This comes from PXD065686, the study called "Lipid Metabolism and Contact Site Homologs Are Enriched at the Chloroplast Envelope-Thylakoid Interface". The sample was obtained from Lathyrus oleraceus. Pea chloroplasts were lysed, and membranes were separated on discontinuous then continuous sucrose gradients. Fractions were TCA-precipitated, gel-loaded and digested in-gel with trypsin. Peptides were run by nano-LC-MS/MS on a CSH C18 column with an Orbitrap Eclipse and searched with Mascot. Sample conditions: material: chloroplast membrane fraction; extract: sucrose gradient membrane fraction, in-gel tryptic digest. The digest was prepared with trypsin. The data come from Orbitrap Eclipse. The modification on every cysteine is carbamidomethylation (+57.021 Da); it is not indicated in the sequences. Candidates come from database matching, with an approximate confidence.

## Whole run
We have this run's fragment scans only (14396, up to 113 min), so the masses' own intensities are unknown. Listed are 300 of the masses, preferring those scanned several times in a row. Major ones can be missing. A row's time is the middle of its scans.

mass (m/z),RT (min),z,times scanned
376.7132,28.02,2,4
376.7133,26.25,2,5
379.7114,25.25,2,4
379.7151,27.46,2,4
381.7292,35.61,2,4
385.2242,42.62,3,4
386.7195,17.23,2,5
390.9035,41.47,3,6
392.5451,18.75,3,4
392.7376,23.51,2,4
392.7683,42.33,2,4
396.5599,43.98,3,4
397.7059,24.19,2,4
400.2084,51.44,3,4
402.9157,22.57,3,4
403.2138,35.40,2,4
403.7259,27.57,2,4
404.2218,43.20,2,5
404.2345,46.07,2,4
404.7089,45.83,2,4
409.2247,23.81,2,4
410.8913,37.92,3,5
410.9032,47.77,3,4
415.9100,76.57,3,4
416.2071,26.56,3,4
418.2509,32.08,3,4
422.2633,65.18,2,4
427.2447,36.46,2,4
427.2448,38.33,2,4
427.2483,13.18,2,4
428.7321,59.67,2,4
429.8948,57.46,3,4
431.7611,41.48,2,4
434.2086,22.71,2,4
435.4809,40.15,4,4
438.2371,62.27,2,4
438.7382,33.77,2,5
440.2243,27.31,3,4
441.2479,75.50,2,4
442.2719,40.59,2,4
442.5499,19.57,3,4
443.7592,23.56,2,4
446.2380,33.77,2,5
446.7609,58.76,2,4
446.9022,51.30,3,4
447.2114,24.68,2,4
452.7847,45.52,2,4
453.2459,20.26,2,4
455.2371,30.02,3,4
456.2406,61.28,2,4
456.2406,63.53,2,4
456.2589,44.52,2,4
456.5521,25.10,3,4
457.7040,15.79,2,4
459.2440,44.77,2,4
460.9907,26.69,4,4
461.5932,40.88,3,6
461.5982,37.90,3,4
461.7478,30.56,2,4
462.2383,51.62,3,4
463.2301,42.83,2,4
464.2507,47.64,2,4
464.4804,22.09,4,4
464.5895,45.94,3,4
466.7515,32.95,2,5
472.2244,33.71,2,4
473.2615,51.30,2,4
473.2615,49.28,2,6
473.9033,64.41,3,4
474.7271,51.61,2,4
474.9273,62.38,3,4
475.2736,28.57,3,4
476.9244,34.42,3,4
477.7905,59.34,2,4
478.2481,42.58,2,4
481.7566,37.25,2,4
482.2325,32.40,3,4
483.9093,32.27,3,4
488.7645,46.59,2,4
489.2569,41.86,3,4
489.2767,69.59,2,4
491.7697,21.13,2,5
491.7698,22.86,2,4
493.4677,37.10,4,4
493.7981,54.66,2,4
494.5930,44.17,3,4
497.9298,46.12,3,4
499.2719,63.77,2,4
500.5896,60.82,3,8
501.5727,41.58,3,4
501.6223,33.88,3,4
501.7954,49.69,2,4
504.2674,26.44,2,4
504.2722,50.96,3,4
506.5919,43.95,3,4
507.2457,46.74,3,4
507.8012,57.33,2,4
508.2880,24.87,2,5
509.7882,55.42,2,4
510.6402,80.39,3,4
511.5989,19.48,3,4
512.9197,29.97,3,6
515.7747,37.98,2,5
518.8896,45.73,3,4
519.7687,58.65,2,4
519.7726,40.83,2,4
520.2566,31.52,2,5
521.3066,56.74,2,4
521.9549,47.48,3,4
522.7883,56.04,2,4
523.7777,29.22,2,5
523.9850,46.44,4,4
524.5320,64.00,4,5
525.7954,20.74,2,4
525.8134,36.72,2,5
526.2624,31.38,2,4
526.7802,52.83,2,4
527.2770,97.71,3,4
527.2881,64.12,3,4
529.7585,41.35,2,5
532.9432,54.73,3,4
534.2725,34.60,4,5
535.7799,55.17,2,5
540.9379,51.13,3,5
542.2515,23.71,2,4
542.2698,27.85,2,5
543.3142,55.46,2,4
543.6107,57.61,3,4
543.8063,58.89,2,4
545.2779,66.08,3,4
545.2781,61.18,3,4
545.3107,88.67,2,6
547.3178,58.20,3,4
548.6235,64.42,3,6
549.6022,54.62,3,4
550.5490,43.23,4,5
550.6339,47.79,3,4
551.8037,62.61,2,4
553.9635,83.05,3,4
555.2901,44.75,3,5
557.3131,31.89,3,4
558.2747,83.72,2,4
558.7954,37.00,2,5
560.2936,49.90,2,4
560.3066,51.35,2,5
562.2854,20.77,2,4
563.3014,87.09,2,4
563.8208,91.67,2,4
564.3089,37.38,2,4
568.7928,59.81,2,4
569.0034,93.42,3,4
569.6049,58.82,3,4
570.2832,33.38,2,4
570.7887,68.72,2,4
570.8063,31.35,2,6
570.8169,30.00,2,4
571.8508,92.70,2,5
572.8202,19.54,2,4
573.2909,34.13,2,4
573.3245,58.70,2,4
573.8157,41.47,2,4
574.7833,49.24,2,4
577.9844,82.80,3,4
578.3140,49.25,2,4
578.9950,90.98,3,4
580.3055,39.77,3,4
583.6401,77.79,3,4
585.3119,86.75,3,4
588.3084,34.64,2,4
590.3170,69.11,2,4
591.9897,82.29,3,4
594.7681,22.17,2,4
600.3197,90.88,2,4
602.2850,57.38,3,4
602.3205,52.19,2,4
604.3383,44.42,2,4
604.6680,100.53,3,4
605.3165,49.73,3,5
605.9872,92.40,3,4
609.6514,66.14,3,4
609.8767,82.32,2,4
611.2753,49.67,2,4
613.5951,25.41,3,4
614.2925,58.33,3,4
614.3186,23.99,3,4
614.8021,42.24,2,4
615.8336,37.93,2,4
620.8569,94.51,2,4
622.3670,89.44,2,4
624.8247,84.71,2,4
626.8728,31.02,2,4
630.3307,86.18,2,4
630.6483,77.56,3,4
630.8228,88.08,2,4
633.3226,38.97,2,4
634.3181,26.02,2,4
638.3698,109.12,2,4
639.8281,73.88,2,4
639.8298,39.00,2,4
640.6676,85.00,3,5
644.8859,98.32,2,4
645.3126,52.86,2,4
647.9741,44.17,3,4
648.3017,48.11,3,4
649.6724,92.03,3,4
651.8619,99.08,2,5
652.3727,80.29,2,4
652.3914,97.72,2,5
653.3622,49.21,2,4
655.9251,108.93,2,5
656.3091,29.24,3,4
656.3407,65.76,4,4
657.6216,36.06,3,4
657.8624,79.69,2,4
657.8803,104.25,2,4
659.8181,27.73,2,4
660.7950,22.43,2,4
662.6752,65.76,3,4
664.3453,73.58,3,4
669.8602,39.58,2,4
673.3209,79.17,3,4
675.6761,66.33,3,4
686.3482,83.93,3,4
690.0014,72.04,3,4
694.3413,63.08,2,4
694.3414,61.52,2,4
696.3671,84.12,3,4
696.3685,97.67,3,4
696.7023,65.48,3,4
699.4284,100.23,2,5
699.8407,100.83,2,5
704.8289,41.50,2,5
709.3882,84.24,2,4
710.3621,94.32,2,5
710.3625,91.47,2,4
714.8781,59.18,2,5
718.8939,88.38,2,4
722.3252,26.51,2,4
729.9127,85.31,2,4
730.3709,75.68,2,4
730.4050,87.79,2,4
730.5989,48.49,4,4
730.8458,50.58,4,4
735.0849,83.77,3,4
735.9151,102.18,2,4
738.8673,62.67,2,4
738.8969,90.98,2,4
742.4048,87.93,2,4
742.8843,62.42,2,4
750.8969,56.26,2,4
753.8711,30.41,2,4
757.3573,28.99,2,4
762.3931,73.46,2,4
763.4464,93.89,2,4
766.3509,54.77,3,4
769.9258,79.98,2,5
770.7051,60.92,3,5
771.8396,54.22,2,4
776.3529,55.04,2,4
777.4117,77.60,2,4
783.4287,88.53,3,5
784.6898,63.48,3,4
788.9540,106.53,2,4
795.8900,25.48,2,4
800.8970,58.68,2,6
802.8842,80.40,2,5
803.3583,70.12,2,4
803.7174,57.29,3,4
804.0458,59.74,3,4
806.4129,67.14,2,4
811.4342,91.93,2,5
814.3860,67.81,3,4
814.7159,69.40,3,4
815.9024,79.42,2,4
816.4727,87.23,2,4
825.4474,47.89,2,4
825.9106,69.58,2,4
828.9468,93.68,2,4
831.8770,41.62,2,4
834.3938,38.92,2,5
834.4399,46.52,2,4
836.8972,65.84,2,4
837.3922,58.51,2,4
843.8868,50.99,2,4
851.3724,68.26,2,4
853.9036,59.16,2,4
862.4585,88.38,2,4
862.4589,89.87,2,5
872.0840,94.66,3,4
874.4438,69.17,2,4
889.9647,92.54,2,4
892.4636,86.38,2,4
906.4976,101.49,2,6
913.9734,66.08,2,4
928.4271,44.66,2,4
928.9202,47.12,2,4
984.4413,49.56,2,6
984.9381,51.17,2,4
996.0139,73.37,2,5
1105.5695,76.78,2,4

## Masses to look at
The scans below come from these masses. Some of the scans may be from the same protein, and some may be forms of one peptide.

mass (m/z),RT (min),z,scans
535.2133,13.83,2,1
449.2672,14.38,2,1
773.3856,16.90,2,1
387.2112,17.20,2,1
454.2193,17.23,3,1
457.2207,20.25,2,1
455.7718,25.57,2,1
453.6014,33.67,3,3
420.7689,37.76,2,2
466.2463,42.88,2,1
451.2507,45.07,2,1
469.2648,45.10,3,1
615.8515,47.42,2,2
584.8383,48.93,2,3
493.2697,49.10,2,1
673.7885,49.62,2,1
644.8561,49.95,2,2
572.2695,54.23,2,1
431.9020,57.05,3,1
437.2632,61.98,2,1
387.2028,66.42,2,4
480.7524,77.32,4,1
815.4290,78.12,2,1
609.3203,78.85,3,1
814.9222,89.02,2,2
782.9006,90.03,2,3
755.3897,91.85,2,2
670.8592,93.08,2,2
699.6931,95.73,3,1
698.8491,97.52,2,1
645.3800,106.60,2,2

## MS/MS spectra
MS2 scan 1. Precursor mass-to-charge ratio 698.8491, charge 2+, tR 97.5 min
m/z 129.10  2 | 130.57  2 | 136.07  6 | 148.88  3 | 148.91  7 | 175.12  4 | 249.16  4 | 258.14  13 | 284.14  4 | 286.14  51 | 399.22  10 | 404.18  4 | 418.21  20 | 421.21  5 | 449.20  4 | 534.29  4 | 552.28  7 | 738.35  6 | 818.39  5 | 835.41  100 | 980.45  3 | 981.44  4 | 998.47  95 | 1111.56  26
Match: DGLIYPWETFR
ID confidence: 0.99
Protein: Peroxygenase 4 (KIW84_061259, A0A9D4W514)
Marked peaks:
175.12 y1
552.28 y4
738.35 y5
835.41 y6
418.21 y6++
998.47 y7
1111.56 y8
286.14 b3
399.22 b4
981.44 y7-NH3
258.14 a3
284.14 int PW
136.07 immonium Y

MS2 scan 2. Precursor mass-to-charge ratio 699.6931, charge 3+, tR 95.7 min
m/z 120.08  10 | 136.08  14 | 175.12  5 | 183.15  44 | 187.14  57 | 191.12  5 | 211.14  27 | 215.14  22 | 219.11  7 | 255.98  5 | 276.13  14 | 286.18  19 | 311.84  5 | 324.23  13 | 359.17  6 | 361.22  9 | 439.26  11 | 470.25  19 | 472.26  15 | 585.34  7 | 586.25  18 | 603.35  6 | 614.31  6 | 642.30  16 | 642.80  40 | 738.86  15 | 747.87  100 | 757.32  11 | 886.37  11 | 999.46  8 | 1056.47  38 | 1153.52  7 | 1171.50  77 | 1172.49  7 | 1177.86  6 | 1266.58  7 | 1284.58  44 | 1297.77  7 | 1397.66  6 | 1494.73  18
Match: TLAFGIPIIN[+0.9840]GLEDGDHSAR
ID confidence: 0.99
Protein: RNA helicase (KIW84_030752, A0A9D4XTH6)
Marked peaks:
175.12 y1
470.25 y4
642.30 y6
757.32 y7
886.37 y8
1056.47 y10
1171.50 y11
586.25 y11++
1284.58 y12
642.80 y12++
1494.73 y14
747.87 y14++
215.14 b2
286.18 b3
603.35 b6
1266.58 y12-H2O
738.86 y14-H2O++
472.26 b5-H2O
585.34 b6-H2O
187.14 a2
183.15 int IP-CO
191.12 int AF-CO
211.14 int IP
219.11 int AF
276.13 int AFG
324.23 int IPI
439.26 int PIIN[+0.9840]
120.08 immonium F

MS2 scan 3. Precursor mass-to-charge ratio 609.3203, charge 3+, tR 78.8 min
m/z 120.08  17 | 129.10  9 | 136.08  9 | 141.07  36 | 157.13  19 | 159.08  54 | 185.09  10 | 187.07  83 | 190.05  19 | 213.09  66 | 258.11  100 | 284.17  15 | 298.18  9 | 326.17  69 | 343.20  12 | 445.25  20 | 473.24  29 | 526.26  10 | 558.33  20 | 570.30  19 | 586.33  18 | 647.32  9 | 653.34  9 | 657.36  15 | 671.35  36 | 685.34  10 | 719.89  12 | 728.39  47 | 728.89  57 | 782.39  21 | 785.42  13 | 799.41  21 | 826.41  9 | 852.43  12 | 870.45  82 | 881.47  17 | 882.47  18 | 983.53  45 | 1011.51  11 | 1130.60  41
Match: GEALPDIFLAQTGTGAHK
ID confidence: 0.99
Protein: Smr domain-containing protein (KIW84_042401, A0A9D4XCW5)
Marked peaks:
284.17 y2
570.30 y6
671.35 y7
799.41 y8
870.45 y9
983.53 y10
1130.60 y11
728.39 y14++
187.07 b2
258.11 b3
129.10 y1-H2O
653.34 y7-H2O
782.39 y8-NH3
852.43 y9-H2O
159.08 a2
185.09 int PD-CO
213.09 int PD
326.17 int LPD
473.24 int PDIF
586.33 int PDIFL
657.36 int PDIFLA
120.08 immonium F
728.89 y14++ M+1

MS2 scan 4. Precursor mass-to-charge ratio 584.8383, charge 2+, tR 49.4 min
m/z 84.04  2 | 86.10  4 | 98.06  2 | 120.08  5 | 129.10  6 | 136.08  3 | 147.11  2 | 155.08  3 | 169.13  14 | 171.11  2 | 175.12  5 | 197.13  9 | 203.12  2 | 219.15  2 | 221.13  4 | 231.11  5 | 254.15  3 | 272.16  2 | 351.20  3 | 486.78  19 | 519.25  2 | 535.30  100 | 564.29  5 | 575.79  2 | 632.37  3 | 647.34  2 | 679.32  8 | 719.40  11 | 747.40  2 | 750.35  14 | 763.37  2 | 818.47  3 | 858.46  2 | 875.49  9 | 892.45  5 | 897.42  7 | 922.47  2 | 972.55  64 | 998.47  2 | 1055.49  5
Match: VPPGVSSGSILR
ID confidence: 0.99
Protein: DnaJ homologue (P92424)
Marked peaks:
175.12 y1
632.37 y6
719.40 y7
818.47 y8
875.49 y9
972.55 y10
486.78 y10++
535.30 y11++
197.13 b2
351.20 b4
858.46 y9-NH3
169.13 a2
155.08 int PG
254.15 int PGV
86.10 immonium L/I

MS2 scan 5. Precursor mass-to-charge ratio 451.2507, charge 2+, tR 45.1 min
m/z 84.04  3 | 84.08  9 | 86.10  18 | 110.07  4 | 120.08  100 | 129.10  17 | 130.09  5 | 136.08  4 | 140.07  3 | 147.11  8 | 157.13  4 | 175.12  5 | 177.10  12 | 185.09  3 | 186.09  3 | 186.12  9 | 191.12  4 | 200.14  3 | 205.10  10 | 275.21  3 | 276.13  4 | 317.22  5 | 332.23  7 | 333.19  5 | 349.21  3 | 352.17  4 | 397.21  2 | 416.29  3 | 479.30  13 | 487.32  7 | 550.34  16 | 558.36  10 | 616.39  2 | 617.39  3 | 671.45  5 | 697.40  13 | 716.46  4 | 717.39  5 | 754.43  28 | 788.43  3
Match: FGFAFGKK
ID confidence: 0.99
Protein: Chlorophyll a-b binding protein, chloroplastic (KIW84_076717, A0A9D5A3V3)
Marked peaks:
147.11 y1
275.21 y2
332.23 y3
479.30 y4
550.34 y5
697.40 y6
349.21 y6++
754.43 y7
205.10 b2
352.17 b3
129.10 y1-H2O
130.09 y1-NH3
177.10 a2
186.12 int GK
276.13 int GFA
333.19 int FGK
84.08 immonium K-NH3
120.08 immonium F
Likely also present: ETLAAVGLK/2 at m/z 451.27, with y3 317.22, y4 416.29, y5 487.32, y6 558.36, y7 671.45

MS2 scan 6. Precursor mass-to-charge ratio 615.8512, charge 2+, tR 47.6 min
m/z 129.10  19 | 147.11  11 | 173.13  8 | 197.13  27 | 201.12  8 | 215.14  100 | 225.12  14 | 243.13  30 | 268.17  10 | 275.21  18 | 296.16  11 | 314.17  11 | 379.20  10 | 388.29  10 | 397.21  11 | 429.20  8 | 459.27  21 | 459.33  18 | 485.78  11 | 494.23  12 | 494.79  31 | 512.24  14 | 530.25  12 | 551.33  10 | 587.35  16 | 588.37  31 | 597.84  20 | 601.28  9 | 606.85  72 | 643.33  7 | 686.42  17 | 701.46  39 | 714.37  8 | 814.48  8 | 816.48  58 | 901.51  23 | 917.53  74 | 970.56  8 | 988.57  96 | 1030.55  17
Match: ELATDIEALKK
ID confidence: 0.99
Protein: Cyanobacterial aminoacyl-tRNA synthetase CAAD domain-containing protein (KIW84_030197, A0A9D4XMP0)
Marked peaks:
147.11 y1
275.21 y2
388.29 y3
459.33 y4
588.37 y5
701.46 y6
816.48 y7
917.53 y8
459.27 y8++
988.57 y9
494.79 y9++
551.33 y10++
243.13 b2
314.17 b3
530.25 b5
643.33 b6
129.10 y1-H2O
970.56 y9-H2O
485.78 y9-H2O++
225.12 b2-H2O
296.16 b3-H2O
397.21 b4-H2O
512.24 b5-H2O
215.14 a2
606.85 precursor-H2O++
429.20 int DIEA

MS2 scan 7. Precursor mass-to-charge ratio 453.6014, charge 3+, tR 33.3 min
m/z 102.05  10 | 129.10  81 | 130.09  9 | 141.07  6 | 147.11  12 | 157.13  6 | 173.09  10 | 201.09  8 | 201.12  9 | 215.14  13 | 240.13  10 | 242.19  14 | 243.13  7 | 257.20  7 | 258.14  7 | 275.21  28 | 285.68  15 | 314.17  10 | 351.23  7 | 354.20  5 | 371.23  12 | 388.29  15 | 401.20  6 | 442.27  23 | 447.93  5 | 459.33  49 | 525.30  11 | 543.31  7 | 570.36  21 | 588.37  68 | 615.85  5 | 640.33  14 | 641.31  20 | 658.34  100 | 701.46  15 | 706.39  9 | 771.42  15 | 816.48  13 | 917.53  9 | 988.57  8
Compared with scan 6, this peptide measures about 128.09 Da heavier. Shared peaks include that scan's y2, y3, y4, y5, y6, y7, y8 and y9. Shifted by that mass: that scan's b2 to 371.23 (b3 here), b3 to 442.27 (b4 here), b5 to 658.34 (b6 here), b6 to 771.42 (b7 here).
Match: KELATDIEALKK
ID confidence: 0.99
Protein: Cyanobacterial aminoacyl-tRNA synthetase CAAD domain-containing protein (KIW84_030197, A0A9D4XMP0)
Marked peaks:
147.11 y1
275.21 y2
388.29 y3
459.33 y4
588.37 y5
701.46 y6
351.23 y6++
816.48 y7
917.53 y8
988.57 y9
615.85 y11++
258.14 b2
371.23 b3
442.27 b4
543.31 b5
658.34 b6
771.42 b7
129.10 y1-H2O
130.09 y1-NH3
257.20 y2-H2O
570.36 y5-H2O
285.68 y5-H2O++
240.13 b2-H2O
354.20 b3-NH3
525.30 b5-H2O
640.33 b6-H2O
641.31 b6-NH3
447.93 precursor-NH3+++
173.09 int AT
201.09 int EA
215.14 int EL-CO
242.19 int LK
243.13 int EL
314.17 int ELA
401.20 int LATD
102.05 immonium E

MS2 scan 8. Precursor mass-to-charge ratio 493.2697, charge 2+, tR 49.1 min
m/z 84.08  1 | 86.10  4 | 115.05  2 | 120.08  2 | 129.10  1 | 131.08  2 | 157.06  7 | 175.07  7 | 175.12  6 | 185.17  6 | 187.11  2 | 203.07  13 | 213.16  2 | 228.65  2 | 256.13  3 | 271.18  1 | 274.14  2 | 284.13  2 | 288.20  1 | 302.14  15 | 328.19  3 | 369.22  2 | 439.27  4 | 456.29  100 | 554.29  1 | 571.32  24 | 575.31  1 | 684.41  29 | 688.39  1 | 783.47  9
Match: SDVLDPALR
ID confidence: 0.99
Protein: ATP-dependent zinc metalloprotease FTSH 9 (KIW84_054568, A0A9D4WTE8)
Marked peaks:
175.12 y1
288.20 y2
456.29 y4
228.65 y4++
571.32 y5
684.41 y6
783.47 y7
203.07 b2
302.14 b3
271.18 y2-NH3
439.27 y4-NH3
554.29 y5-NH3
284.13 b3-H2O
175.07 a2
274.14 a3
185.17 int VL-CO
213.16 int VL
328.19 int DVL
86.10 immonium L/I

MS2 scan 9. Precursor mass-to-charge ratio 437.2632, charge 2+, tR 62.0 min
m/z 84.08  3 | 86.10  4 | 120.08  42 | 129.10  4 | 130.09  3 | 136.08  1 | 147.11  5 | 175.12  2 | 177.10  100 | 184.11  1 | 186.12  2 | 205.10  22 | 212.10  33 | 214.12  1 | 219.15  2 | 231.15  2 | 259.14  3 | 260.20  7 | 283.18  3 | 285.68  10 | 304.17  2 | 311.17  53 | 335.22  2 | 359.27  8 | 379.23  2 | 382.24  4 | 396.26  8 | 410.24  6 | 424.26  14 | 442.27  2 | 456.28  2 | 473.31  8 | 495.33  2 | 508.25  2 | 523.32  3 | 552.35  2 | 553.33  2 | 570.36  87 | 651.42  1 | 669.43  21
Match: GFVPNVLK
ID confidence: 0.99
Protein: Uncharacterized protein (KIW84_076701, A0A9D4W0K0)
Marked peaks:
147.11 y1
260.20 y2
359.27 y3
473.31 y4
570.36 y5
285.68 y5++
669.43 y6
335.22 y6++
205.10 b2
304.17 b3
129.10 y1-H2O
130.09 y1-NH3
456.28 y4-NH3
553.33 y5-NH3
177.10 a2
184.11 int PN-CO
186.12 int NV-CO
212.10 int PN
214.12 int NV
311.17 int VPN
410.24 int VPNV
424.26 int PNVL
84.08 immonium K-NH3
86.10 immonium L/I
120.08 immonium F

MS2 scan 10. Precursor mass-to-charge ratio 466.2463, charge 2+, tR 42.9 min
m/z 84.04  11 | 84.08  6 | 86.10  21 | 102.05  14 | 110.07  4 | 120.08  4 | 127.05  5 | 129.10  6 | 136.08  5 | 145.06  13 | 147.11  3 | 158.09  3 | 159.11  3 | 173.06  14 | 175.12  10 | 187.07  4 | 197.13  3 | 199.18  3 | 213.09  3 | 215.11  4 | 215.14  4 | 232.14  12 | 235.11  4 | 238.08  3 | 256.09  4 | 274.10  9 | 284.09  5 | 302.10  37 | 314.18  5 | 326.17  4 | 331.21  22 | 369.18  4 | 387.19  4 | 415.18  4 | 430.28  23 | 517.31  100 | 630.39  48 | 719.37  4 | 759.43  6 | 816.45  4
Match: N[+0.9840]GELSVVGR
ID confidence: 0.99
Protein: Uncharacterized protein (KIW84_076701, A0A9D4W0K0)
Marked peaks:
175.12 y1
232.14 y2
331.21 y3
430.28 y4
517.31 y5
630.39 y6
759.43 y7
816.45 y8
173.06 b2
302.10 b3
415.18 b4
158.09 y1-NH3
215.11 y2-NH3
314.18 y3-NH3
284.09 b3-H2O
145.06 a2
274.10 a3
387.19 a4
187.07 int GE
84.04 immonium E-H2O
86.10 immonium L/I
102.05 immonium E

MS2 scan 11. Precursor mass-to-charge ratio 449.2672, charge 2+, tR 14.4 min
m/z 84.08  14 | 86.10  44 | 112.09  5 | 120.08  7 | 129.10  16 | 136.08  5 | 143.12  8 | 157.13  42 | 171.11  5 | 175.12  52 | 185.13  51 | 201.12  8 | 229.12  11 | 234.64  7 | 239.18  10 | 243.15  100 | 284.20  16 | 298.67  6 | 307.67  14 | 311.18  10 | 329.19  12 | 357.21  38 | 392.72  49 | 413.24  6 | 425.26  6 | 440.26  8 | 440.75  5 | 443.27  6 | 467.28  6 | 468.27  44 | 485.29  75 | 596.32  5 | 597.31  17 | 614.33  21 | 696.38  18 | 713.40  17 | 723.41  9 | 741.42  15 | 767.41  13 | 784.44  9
Match: LAVEPGRR
ID confidence: 0.99
Protein: Uncharacterized protein (KIW84_076701, A0A9D4W0K0)
Marked peaks:
175.12 y1
485.29 y4
243.15 y4++
614.33 y5
307.67 y5++
713.40 y6
357.21 y6++
784.44 y7
392.72 y7++
185.13 b2
284.20 b3
413.24 b4
723.41 b7
467.28 y4-H2O
468.27 y4-NH3
234.64 y4-NH3++
596.32 y5-H2O
597.31 y5-NH3
298.67 y5-H2O++
696.38 y6-NH3
767.41 y7-NH3
157.13 a2
440.26 precursor-H2O++
440.75 precursor-NH3++
143.12 int AV-CO
171.11 int AV
201.12 int VE-CO
229.12 int VE
311.18 int PGR
86.10 immonium L/I
112.09 immonium R-NH3

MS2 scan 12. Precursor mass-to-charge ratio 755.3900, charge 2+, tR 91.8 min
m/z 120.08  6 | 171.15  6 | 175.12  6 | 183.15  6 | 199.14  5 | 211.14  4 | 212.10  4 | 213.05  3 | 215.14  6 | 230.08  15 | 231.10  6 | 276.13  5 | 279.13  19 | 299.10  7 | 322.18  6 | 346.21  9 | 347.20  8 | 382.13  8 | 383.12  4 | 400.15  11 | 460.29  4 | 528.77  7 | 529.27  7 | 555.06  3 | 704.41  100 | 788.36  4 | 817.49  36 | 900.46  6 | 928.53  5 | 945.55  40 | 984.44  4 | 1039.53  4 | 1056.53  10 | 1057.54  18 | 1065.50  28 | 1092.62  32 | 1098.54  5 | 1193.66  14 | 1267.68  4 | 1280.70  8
Match: NDSTFQLPFIATR
ID confidence: 0.99
Protein: Glycosylated integral ER membrane protein (KIW84_021765, A0A9D5B5S7)
Marked peaks:
175.12 y1
347.20 y3
460.29 y4
704.41 y6
817.49 y7
945.55 y8
1092.62 y9
1193.66 y10
1280.70 y11
230.08 b2
928.53 y8-NH3
213.05 b2-NH3
299.10 b3-H2O
400.15 b4-H2O
788.36 b7-H2O
183.15 int LP-CO
211.14 int LP
276.13 int FQ
120.08 immonium F

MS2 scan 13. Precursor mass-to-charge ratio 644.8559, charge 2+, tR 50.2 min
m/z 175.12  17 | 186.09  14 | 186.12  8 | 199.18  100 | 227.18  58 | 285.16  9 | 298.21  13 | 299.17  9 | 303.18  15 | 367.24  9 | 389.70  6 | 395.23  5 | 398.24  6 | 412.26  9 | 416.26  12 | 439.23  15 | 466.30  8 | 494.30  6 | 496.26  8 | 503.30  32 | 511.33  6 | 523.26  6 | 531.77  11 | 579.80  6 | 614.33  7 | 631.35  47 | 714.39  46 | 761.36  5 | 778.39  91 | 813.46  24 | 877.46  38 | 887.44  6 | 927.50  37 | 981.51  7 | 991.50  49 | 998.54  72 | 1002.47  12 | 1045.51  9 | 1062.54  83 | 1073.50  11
Match: LLANVM[+15.9949]QSLQR
ID confidence: 0.99
Protein: Translocon at the outer membrane of chloroplasts 64 (TOC64, Q9MUK5)
Marked peaks:
175.12 y1
303.18 y2
416.26 y3
503.30 y4
631.35 y5
778.39 y6
389.70 y6++
877.46 y7
439.23 y7++
991.50 y8
496.26 y8++
1062.54 y9
531.77 y9++
227.18 b2
298.21 b3
412.26 b4
511.33 b5
614.33 y5-NH3
714.39 y6-CH4SO
761.36 y6-NH3
813.46 y7-CH4SO
927.50 y8-CH4SO
998.54 y9-CH4SO
1045.51 y9-NH3
523.26 y9-NH3++
579.80 y10-NH3++
395.23 b4-NH3
494.30 b5-NH3
199.18 a2
186.09 int AN
285.16 int ANV
299.17 int LAN
398.24 int LANV

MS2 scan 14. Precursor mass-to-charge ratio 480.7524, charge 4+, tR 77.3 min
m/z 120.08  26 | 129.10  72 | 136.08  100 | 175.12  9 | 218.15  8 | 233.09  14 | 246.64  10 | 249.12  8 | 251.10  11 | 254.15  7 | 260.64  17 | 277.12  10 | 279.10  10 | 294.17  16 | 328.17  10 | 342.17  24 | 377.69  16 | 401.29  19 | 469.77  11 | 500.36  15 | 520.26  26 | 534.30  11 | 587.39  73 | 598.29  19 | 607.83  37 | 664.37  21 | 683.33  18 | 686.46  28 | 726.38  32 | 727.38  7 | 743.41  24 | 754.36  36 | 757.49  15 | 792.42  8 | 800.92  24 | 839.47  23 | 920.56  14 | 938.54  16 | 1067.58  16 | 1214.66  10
Match: GVYDGTLFEVLKNEHAK
ID confidence: 0.99
Protein: Peroxygenase 4 (KIW84_061259, A0A9D4W514)
Marked peaks:
218.15 y2
598.29 y5
726.38 y6
839.47 y7
938.54 y8
469.77 y8++
1067.58 y9
534.30 y9++
1214.66 y10
607.83 y10++
664.37 y11++
743.41 y13++
800.92 y14++
129.10 a2
249.12 int FE-CO
251.10 int YD-CO
277.12 int FE
279.10 int YD
120.08 immonium F
136.08 immonium Y

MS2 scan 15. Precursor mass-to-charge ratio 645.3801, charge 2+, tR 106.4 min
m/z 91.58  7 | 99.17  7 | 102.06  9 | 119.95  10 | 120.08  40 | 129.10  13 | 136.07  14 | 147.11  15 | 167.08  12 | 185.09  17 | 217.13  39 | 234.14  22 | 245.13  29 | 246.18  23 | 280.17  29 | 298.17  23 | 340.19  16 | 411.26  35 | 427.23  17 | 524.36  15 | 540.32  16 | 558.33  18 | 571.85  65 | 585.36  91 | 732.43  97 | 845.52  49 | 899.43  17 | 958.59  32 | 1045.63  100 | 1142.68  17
Match: FPSLLFPIEVK
ID confidence: 0.99
Protein: Peroxygenase 4 (KIW84_061259, A0A9D4W514)
Marked peaks:
147.11 y1
246.18 y2
585.36 y5
732.43 y6
845.52 y7
1045.63 y9
1142.68 y10
571.85 y10++
245.13 b2
558.33 b5
129.10 y1-H2O
427.23 b4-H2O
540.32 b5-H2O
217.13 a2
167.08 int PS-H2O
185.09 int PS
280.17 int PSL-H2O
298.17 int PSL
340.19 int PIE
411.26 int PSLL
102.06 immonium E
120.08 immonium F

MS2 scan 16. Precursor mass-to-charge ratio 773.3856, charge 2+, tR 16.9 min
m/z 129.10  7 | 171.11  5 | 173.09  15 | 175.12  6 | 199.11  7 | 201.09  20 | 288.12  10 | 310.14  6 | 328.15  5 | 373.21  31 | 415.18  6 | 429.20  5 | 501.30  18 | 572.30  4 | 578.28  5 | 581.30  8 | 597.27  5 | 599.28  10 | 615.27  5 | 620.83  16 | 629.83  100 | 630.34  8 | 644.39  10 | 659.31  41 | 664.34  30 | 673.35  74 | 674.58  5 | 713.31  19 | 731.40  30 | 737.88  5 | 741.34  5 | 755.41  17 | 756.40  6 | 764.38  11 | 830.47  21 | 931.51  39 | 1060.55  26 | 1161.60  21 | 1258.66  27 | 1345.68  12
Match: AESPTETVTEKPEK
ID confidence: 0.99
Protein: DnaJ homologue (P92424)
Marked peaks:
373.21 y3
501.30 y4
630.34 y5
731.40 y6
830.47 y7
931.51 y8
1060.55 y9
1161.60 y10
581.30 y10++
1258.66 y11
629.83 y11++
1345.68 y12
673.35 y12++
737.88 y13++
201.09 b2
288.12 b3
129.10 y1-H2O
572.30 y10-H2O++
620.83 y11-H2O++
664.34 y12-H2O++
578.28 b11-H2O++
173.09 a2
764.38 precursor-H2O++
171.11 int PT-CO
199.11 int PT
310.14 int PTE-H2O
328.15 int PTE
415.18 int ESPT
429.20 int PTET

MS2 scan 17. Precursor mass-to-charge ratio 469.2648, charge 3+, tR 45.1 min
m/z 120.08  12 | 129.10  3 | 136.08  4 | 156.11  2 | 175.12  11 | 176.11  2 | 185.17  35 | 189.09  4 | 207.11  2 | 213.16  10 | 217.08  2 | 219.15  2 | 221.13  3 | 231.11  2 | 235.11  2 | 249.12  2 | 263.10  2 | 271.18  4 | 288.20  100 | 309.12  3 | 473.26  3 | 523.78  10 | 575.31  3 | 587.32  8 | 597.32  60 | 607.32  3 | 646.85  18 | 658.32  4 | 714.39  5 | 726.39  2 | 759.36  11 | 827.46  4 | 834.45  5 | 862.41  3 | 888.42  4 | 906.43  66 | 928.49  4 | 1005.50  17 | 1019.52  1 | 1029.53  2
Match: IVFTTTRPSDIR
ID confidence: 0.99
Protein: ATP-dependent zinc metalloprotease FTSH 9 (KIW84_054568, A0A9D4WTE8)
Marked peaks:
175.12 y1
288.20 y2
587.32 y5
473.26 y8++
523.78 y9++
597.32 y10++
646.85 y11++
213.16 b2
271.18 y2-NH3
726.39 y6-NH3
928.49 y8-NH3
1029.53 y9-NH3
185.17 a2
221.13 int FT-CO
231.11 int FT-H2O
249.12 int FT
120.08 immonium F

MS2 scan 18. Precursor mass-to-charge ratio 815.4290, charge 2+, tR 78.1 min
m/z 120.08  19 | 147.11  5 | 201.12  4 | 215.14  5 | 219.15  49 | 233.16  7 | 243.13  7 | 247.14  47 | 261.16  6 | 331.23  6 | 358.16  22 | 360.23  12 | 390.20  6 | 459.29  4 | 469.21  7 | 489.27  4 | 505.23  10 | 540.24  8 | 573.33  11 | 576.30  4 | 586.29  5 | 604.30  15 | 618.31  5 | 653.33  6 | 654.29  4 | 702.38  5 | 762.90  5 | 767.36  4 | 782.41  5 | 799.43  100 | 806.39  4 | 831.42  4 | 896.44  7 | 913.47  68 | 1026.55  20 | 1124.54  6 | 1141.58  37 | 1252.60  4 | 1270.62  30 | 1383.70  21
Match: VFLEDINPENQALK
ID confidence: 0.99
Protein: Uncharacterized protein (KIW84_051591, A0A9D4WMH7)
Marked peaks:
147.11 y1
331.23 y3
459.29 y4
573.33 y5
702.38 y6
799.43 y7
913.47 y8
1026.55 y9
1141.58 y10
1270.62 y11
1383.70 y12
247.14 b2
360.23 b3
489.27 b4
604.30 b5
831.42 b7
782.41 y7-NH3
896.44 y8-NH3
1124.54 y10-NH3
1252.60 y11-H2O
586.29 b5-H2O
219.15 a2
576.30 a5
215.14 int LE-CO
233.16 int FL-CO
243.13 int LE
261.16 int FL
358.16 int LED
390.20 int FLE
469.21 int PENQ
505.23 int FLED
653.33 int PENQAL
120.08 immonium F

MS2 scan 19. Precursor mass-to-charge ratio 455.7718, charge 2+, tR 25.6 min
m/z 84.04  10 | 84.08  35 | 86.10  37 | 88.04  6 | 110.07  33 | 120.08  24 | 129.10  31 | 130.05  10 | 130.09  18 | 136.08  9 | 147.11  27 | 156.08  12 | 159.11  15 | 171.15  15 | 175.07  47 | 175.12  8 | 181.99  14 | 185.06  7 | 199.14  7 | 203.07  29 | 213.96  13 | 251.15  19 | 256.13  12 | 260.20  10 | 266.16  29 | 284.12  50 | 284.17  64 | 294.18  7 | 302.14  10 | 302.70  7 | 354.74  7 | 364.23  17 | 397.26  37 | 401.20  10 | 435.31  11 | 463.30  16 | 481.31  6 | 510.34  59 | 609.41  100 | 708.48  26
Match: DSVVILHK
ID confidence: 0.99
Protein: Uncharacterized protein (KIW84_015369, A0A9D5BQC6)
Marked peaks:
147.11 y1
284.17 y2
397.26 y3
510.34 y4
609.41 y5
708.48 y6
354.74 y6++
203.07 b2
302.14 b3
401.20 b4
129.10 y1-H2O
130.09 y1-NH3
266.16 y2-H2O
185.06 b2-H2O
284.12 b3-H2O
88.04 a1
175.07 a2
171.15 int VV-CO
199.14 int VV
251.15 int LH
364.23 int ILH
463.30 int VILH
84.08 immonium K-NH3
86.10 immonium L/I
110.07 immonium H

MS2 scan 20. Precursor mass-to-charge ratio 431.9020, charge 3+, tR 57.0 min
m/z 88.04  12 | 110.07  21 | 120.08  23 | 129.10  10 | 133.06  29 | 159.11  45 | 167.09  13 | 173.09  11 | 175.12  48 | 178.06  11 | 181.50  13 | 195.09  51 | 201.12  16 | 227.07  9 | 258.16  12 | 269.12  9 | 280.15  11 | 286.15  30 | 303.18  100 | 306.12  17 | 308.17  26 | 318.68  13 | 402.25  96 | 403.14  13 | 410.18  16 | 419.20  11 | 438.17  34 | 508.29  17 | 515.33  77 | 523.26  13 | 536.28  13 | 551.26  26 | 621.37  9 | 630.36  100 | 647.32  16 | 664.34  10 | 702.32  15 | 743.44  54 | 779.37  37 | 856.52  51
Match: DQGHLIDLVQR
ID confidence: 0.99
Protein: ATP-dependent zinc metalloprotease FTSH 9 (KIW84_054568, A0A9D4WTE8)
Marked peaks:
175.12 y1
303.18 y2
402.25 y3
515.33 y4
630.36 y5
743.44 y6
856.52 y7
438.17 b4
551.26 b5
664.34 b6
779.37 b7
286.15 y2-NH3
227.07 b2-NH3
647.32 b6-NH3
88.04 a1
410.18 a4
523.26 a5
167.09 int GH-CO
195.09 int GH
308.17 int GHL
110.07 immonium H

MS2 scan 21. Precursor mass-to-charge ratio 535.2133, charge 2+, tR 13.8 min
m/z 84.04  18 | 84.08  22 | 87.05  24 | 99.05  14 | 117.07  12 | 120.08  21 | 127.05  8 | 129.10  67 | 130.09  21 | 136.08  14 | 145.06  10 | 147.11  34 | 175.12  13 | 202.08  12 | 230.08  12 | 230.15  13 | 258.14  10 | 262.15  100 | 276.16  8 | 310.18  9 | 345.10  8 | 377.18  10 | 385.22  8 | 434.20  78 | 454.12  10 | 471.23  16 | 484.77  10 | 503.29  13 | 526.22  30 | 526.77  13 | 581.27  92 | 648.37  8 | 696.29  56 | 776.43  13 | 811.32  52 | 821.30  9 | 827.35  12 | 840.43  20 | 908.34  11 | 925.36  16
Match: GSNDDFGDSR
ID confidence: 0.99
Protein: RNA helicase (KIW84_030752, A0A9D4XTH6)
Marked peaks:
175.12 y1
262.15 y2
377.18 y3
434.20 y4
581.27 y5
696.29 y6
811.32 y7
925.36 y8
145.06 b2
908.34 y8-NH3
127.05 b2-H2O
117.07 a2
202.08 int SN
230.08 int ND
345.10 int NDD
87.05 immonium N
120.08 immonium F

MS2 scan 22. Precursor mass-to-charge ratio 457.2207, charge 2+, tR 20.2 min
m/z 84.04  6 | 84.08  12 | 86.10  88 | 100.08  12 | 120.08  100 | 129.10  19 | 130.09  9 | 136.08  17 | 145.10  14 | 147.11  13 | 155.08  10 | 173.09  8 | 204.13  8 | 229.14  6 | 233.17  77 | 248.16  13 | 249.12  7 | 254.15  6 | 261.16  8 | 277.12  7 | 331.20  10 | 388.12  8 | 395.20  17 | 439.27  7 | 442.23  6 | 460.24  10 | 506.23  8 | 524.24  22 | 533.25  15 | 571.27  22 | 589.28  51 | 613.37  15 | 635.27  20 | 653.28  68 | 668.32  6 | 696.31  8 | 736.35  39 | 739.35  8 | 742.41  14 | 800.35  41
Match: LFEEM[+15.9949]TK
ID confidence: 0.99
Protein: Smr domain-containing protein (KIW84_042401, A0A9D4XCW5)
Marked peaks:
147.11 y1
248.16 y2
395.20 y3
524.24 y4
653.28 y5
800.35 y6
261.16 b2
129.10 y1-H2O
130.09 y1-NH3
331.20 y3-CH4SO
460.24 y4-CH4SO
506.23 y4-H2O
589.28 y5-CH4SO
635.27 y5-H2O
736.35 y6-CH4SO
233.17 a2
249.12 int FE-CO
277.12 int FE
84.04 immonium E-H2O
84.08 immonium K-NH3
86.10 immonium L/I
120.08 immonium F

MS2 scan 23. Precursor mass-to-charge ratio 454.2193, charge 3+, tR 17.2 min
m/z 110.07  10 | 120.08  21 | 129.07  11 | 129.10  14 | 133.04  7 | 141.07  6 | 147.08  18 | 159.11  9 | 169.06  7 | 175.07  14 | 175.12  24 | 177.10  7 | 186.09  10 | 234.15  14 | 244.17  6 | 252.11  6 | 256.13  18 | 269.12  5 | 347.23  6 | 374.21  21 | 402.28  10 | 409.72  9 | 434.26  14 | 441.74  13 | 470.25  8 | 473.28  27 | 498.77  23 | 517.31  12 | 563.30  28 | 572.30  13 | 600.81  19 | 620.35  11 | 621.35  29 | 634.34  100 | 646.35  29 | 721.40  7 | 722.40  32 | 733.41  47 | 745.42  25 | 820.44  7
Match: CGFGGHVEDVKR
ID confidence: 0.99
Protein: ATP-dependent Clp protease proteolytic subunit (KIW84_074315, A0A9D4VTQ9)
Marked peaks:
175.12 y1
402.28 y3
517.31 y4
646.35 y5
745.42 y6
441.74 y7++
470.25 y8++
498.77 y9++
572.30 y10++
600.81 y11++
133.04 a1
252.11 int GGH
110.07 immonium H
120.08 immonium F
Likely also present: ANTFVAQR/2 at m/z 453.74, with b2 186.09, y3 374.21, y4 473.28, y5 620.35, y6 721.40

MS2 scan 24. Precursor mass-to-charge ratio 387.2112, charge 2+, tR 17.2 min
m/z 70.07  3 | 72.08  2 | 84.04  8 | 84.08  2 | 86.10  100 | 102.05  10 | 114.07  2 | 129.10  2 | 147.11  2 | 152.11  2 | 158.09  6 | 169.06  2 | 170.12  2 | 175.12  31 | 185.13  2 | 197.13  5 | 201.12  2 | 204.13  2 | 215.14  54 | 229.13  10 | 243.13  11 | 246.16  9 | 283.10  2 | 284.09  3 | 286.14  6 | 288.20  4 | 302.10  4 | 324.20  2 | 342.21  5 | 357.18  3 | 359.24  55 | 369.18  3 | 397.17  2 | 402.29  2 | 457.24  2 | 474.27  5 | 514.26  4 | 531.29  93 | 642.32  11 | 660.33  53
Match: LEGDLAR
ID confidence: 0.99
Protein: Transmembrane protein (KIW84_071498, A0A9D4ZTS6)
Marked peaks:
175.12 y1
246.16 y2
359.24 y3
474.27 y4
531.29 y5
660.33 y6
243.13 b2
158.09 y1-NH3
229.13 y2-NH3
342.21 y3-NH3
457.24 y4-NH3
514.26 y5-NH3
642.32 y6-H2O
397.17 b4-H2O
215.14 a2
185.13 int LA
284.09 int EGD-H2O
286.14 int GDL
302.10 int EGD
357.18 int GDLA
84.04 immonium E-H2O
86.10 immonium L/I
102.05 immonium E

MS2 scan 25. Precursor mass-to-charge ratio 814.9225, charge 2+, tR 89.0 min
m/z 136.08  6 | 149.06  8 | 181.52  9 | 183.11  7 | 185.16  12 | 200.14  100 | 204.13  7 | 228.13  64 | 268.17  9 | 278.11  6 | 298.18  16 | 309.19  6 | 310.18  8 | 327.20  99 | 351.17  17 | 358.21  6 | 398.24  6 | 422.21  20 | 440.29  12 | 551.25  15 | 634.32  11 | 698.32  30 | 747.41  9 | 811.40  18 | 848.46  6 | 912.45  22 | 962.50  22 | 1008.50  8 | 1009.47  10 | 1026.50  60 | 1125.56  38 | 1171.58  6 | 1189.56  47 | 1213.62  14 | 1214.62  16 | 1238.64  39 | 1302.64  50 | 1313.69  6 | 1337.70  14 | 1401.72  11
Match: NLVLYNTLFEAM[+15.9949]GK
ID confidence: 0.99
Protein: a variant or close relative of Smr domain-containing protein (KIW84_042401, A0A9D4XCW5)
Marked peaks:
204.13 y2
351.17 y3
422.21 y4
551.25 y5
698.32 y6
811.40 y7
912.45 y8
1026.50 y9
1189.56 y10
1302.64 y11
1401.72 y12
228.13 b2
327.20 b3
440.29 b4
358.21 y4-CH4SO
634.32 y6-CH4SO
747.41 y7-CH4SO
962.50 y9-CH4SO
1009.47 y9-NH3
1125.56 y10-CH4SO
1238.64 y11-CH4SO
1337.70 y12-CH4SO
309.19 b3-H2O
310.18 b3-NH3
200.14 a2
278.11 int YN
136.08 immonium Y

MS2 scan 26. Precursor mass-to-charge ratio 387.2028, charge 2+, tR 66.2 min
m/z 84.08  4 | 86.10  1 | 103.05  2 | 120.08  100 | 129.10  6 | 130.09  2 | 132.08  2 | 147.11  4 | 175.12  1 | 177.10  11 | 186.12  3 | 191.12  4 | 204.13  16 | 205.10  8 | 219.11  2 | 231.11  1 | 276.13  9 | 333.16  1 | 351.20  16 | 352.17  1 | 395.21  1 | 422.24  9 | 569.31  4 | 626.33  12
Relative to scan 5, the neutral mass is about 128.10 Da lighter. The peaks in common include that scan's b2, b3 and y1. Moved by the same mass: scan 5's y3 to 204.13 (y2 here), y4 to 351.20 (y3 here), y5 to 422.24 (y4 here), y6 to 569.31 (y5 here), y7 to 626.33 (y6 here).
Match: FGFAFGK
ID confidence: 0.99
Protein: Chlorophyll a-b binding protein, chloroplastic (KIW84_076717, A0A9D5A3V3)
Marked peaks:
147.11 y1
204.13 y2
351.20 y3
422.24 y4
569.31 y5
626.33 y6
205.10 b2
352.17 b3
129.10 y1-H2O
130.09 y1-NH3
186.12 y2-H2O
177.10 a2
191.12 int FA-CO
219.11 int FA
276.13 int GFA
84.08 immonium K-NH3
120.08 immonium F

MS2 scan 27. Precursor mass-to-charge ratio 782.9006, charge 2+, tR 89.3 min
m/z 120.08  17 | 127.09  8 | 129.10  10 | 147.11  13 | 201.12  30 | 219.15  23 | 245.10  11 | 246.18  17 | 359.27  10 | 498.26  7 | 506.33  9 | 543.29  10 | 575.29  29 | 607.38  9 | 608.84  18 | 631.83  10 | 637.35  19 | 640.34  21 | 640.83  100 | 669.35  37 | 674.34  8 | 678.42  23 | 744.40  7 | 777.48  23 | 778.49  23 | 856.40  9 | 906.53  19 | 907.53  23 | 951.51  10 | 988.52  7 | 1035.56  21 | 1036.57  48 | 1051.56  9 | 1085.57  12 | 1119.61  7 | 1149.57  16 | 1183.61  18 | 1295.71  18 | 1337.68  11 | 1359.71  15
Match: DLGPM[+15.9949]EEVATFLVK
ID confidence: 0.99
Protein: PsbP C-terminal domain-containing protein (KIW84_066365, A0A9D4WJD8)
Marked peaks:
147.11 y1
246.18 y2
359.27 y3
506.33 y4
607.38 y5
678.42 y6
777.48 y7
906.53 y8
1035.56 y9
640.34 y11++
129.10 y1-H2O
631.83 y11-NH3++
201.12 a2
120.08 immonium F
778.49 y7 M+1

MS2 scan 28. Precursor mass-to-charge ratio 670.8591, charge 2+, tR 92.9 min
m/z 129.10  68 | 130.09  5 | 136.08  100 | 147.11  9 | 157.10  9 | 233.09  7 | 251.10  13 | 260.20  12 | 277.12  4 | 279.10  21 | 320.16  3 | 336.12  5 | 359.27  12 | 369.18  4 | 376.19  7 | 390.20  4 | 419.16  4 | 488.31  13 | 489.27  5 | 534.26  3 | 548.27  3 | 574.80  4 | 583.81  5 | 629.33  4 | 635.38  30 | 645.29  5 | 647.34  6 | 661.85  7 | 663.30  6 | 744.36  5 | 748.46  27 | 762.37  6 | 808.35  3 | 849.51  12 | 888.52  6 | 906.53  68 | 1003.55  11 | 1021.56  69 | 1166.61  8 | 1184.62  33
Against scan 14, the neutral mass is about 579.28 Da lighter. Shifted by that mass: that scan's y6 to 147.11 (y1 here), y7 to 260.20 (y2 here), y8 to 359.27 (y3 here), y9 to 488.31 (y4 here), y10 to 635.38 (y5 here).
Match: GVYDGTLFEVLK
ID confidence: 0.99
Protein: Peroxygenase 4 (KIW84_061259, A0A9D4W514)
Marked peaks:
147.11 y1
260.20 y2
359.27 y3
488.31 y4
635.38 y5
748.46 y6
849.51 y7
906.53 y8
1021.56 y9
1184.62 y10
157.10 b2
320.16 b3
130.09 y1-NH3
888.52 y8-H2O
1003.55 y9-H2O
1166.61 y10-H2O
583.81 y10-H2O++
129.10 a2
661.85 precursor-H2O++
251.10 int YD-CO
277.12 int FE
279.10 int YD
336.12 int YDG
376.19 int FEV
390.20 int LFE
489.27 int LFEV
136.08 immonium Y

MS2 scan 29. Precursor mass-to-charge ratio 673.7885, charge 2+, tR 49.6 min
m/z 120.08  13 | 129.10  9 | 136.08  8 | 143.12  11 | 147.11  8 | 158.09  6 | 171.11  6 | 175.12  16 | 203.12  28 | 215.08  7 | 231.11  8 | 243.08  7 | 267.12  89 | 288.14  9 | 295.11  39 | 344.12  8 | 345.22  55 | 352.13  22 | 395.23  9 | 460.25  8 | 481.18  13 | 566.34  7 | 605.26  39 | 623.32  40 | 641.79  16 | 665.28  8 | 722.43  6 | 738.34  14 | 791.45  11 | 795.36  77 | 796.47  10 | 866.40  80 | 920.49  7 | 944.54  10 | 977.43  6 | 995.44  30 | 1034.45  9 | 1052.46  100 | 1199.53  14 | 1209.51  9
Match: M[+15.9949]FGEAGDYDGIR
ID confidence: 0.99
Protein: a variant or close relative of Smr domain-containing protein (KIW84_042401, A0A9D4XCW5)
Marked peaks:
175.12 y1
345.22 y3
460.25 y4
623.32 y5
738.34 y6
795.36 y7
866.40 y8
995.44 y9
1052.46 y10
1199.53 y11
295.11 b2
352.13 b3
481.18 b4
158.09 y1-NH3
977.43 y9-H2O
1034.45 y10-H2O
231.11 b2-CH4SO
288.14 b3-CH4SO
267.12 a2
641.79 precursor-CH4SO++
665.28 precursor-NH3++
143.12 int GI-CO
171.11 int GI
120.08 immonium F
136.08 immonium Y

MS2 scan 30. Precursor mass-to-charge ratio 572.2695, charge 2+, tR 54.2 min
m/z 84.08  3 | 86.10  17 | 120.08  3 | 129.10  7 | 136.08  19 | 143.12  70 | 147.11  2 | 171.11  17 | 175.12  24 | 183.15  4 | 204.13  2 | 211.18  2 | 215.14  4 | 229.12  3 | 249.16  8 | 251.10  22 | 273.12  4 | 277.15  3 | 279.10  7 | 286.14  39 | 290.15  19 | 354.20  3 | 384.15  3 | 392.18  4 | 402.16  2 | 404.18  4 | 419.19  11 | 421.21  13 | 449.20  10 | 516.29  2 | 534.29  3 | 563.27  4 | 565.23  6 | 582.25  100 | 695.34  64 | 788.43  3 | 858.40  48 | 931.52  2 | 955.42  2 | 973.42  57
Match: GLDYIYEDR
ID confidence: 0.99
Protein: NAD(P)H-quinone oxidoreductase subunit O, chloroplastic (KIW84_052006, A0A9D4WNY5)
Marked peaks:
175.12 y1
290.15 y2
419.19 y3
582.25 y4
695.34 y5
858.40 y6
973.42 y7
171.11 b2
286.14 b3
449.20 b4
273.12 y2-NH3
402.16 y3-NH3
565.23 y4-NH3
955.42 y7-H2O
143.12 a2
421.21 a4
563.27 precursor-H2O++
229.12 int LD
249.16 int YI-CO
251.10 int DY-CO
277.15 int YI
279.10 int DY
392.18 int LDY
86.10 immonium L/I
136.08 immonium Y

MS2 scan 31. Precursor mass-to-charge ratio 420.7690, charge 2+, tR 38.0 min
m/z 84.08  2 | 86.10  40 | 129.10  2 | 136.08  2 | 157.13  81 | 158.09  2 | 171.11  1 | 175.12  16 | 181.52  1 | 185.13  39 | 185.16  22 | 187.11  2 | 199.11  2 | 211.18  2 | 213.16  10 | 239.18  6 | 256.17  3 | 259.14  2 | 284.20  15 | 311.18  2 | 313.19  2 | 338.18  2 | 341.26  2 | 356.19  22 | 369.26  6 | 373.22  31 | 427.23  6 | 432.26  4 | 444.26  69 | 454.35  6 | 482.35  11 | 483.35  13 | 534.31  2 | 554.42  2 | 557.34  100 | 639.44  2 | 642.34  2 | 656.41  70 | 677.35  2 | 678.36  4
Match: ALVLAPTR
ID confidence: 0.99
Protein: RNA helicase (KIW84_030752, A0A9D4XTH6)
Marked peaks:
175.12 y1
373.22 y3
444.26 y4
557.34 y5
656.41 y6
185.13 b2
284.20 b3
158.09 y1-NH3
259.14 y2-NH3
356.19 y3-NH3
427.23 y4-NH3
157.13 a2
171.11 int PT-CO
185.16 int LV-CO
199.11 int PT
213.16 int LV
86.10 immonium L/I
Likely also present: RLVLVGSTGTVR/3 at m/z 419.93, with b3 369.26, y4 432.26, b4 482.35, y7 677.35

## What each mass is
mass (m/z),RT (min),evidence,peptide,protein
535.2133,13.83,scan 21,GSNDDFGDSR,RNA helicase (A0A9D4XTH6)
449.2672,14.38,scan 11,LAVEPGRR,Uncharacterized protein (A0A9D4W0K0)
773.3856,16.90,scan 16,AESPTETVTEKPEK,DnaJ homologue (P92424)
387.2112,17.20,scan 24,LEGDLAR,Transmembrane protein (A0A9D4ZTS6)
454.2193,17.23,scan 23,CGFGGHVEDVKR,ATP-dependent Clp protease proteolytic subunit (A0A9D4VTQ9)
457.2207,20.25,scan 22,LFEEM[+15.9949]TK,Smr domain-containing protein (A0A9D4XCW5)
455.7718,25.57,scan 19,DSVVILHK,Uncharacterized protein (A0A9D5BQC6)
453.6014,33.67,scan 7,KELATDIEALKK,Cyanobacterial aminoacyl-tRNA synthetase CAAD domain-containing protein (A0A9D4XMP0)
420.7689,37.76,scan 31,ALVLAPTR,RNA helicase (A0A9D4XTH6)
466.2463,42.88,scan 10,N[+0.9840]GELSVVGR,Uncharacterized protein (A0A9D4W0K0)
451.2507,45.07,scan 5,FGFAFGKK,"Chlorophyll a-b binding protein, chloroplastic (A0A9D5A3V3)"
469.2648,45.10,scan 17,IVFTTTRPSDIR,ATP-dependent zinc metalloprotease FTSH 9 (A0A9D4WTE8)
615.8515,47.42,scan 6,ELATDIEALKK,Cyanobacterial aminoacyl-tRNA synthetase CAAD domain-containing protein (A0A9D4XMP0)
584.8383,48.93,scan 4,VPPGVSSGSILR,DnaJ homologue (P92424)
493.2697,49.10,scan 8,SDVLDPALR,ATP-dependent zinc metalloprotease FTSH 9 (A0A9D4WTE8)
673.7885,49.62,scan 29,M[+15.9949]FGEAGDYDGIR,a variant or close relative of Smr domain-containing protein (A0A9D4XCW5)
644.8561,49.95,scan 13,LLANVM[+15.9949]QSLQR,TOC64
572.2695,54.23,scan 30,GLDYIYEDR,"NAD(P)H-quinone oxidoreductase subunit O, chloroplastic (A0A9D4WNY5)"
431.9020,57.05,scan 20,DQGHLIDLVQR,ATP-dependent zinc metalloprotease FTSH 9 (A0A9D4WTE8)
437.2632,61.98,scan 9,GFVPNVLK,Uncharacterized protein (A0A9D4W0K0)
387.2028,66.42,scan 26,FGFAFGK,"Chlorophyll a-b binding protein, chloroplastic (A0A9D5A3V3)"
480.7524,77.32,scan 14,GVYDGTLFEVLKNEHAK,Peroxygenase 4 (A0A9D4W514)
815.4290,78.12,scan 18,VFLEDINPENQALK,Uncharacterized protein (A0A9D4WMH7)
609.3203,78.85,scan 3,GEALPDIFLAQTGTGAHK,Smr domain-containing protein (A0A9D4XCW5)
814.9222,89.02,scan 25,NLVLYNTLFEAM[+15.9949]GK,a variant or close relative of Smr domain-containing protein (A0A9D4XCW5)
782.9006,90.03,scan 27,DLGPM[+15.9949]EEVATFLVK,PsbP C-terminal domain-containing protein (A0A9D4WJD8)
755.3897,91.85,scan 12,NDSTFQLPFIATR,Glycosylated integral ER membrane protein (A0A9D5B5S7)
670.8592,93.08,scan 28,GVYDGTLFEVLK,Peroxygenase 4 (A0A9D4W514)
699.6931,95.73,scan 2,TLAFGIPIIN[+0.9840]GLEDGDHSAR,RNA helicase (A0A9D4XTH6)
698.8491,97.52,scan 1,DGLIYPWETFR,Peroxygenase 4 (A0A9D4W514)
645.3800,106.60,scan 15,FPSLLFPIEVK,Peroxygenase 4 (A0A9D4W514)

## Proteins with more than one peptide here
- Scans 1, 14, 15 and 28: 4 peptides of Peroxygenase 4 (KIW84_061259, A0A9D4W514). These scans cover residues 62-72, 104-114 and 203-219 of its 224 residues.
- Scans 2, 21 and 31: 3 peptides of RNA helicase (KIW84_030752, A0A9D4XTH6). These scans cover residues 168-187, 196-203 and 685-694 of its 784 residues.
- Scans 3, 22, 25 and 29: 4 peptides of Smr domain-containing protein (KIW84_042401, A0A9D4XCW5) or of its close relatives.
- Scans 4 and 16: 2 peptides of DnaJ homologue (P92424). These scans cover residues 294-305 and 454-467 of its 498 residues.
- Scans 5 and 26: 2 peptides of Chlorophyll a-b binding protein, chloroplastic (KIW84_076717, A0A9D5A3V3). These scans cover residues 33-40 of its 291 residues.
- Scans 6 and 7: 2 peptides of Cyanobacterial aminoacyl-tRNA synthetase CAAD domain-containing protein (KIW84_030197, A0A9D4XMP0). These scans cover residues 191-202 of its 208 residues.
- Scans 8, 17 and 20: 3 peptides of ATP-dependent zinc metalloprotease FTSH 9 (KIW84_054568, A0A9D4WTE8). These scans cover residues 226-237, 460-468 and 705-715 of its 802 residues.
- Scans 9, 10 and 11: 3 peptides of Uncharacterized protein (KIW84_076701, A0A9D4W0K0). These scans cover residues 180-188, 213-220 and 332-339 of its 380 residues.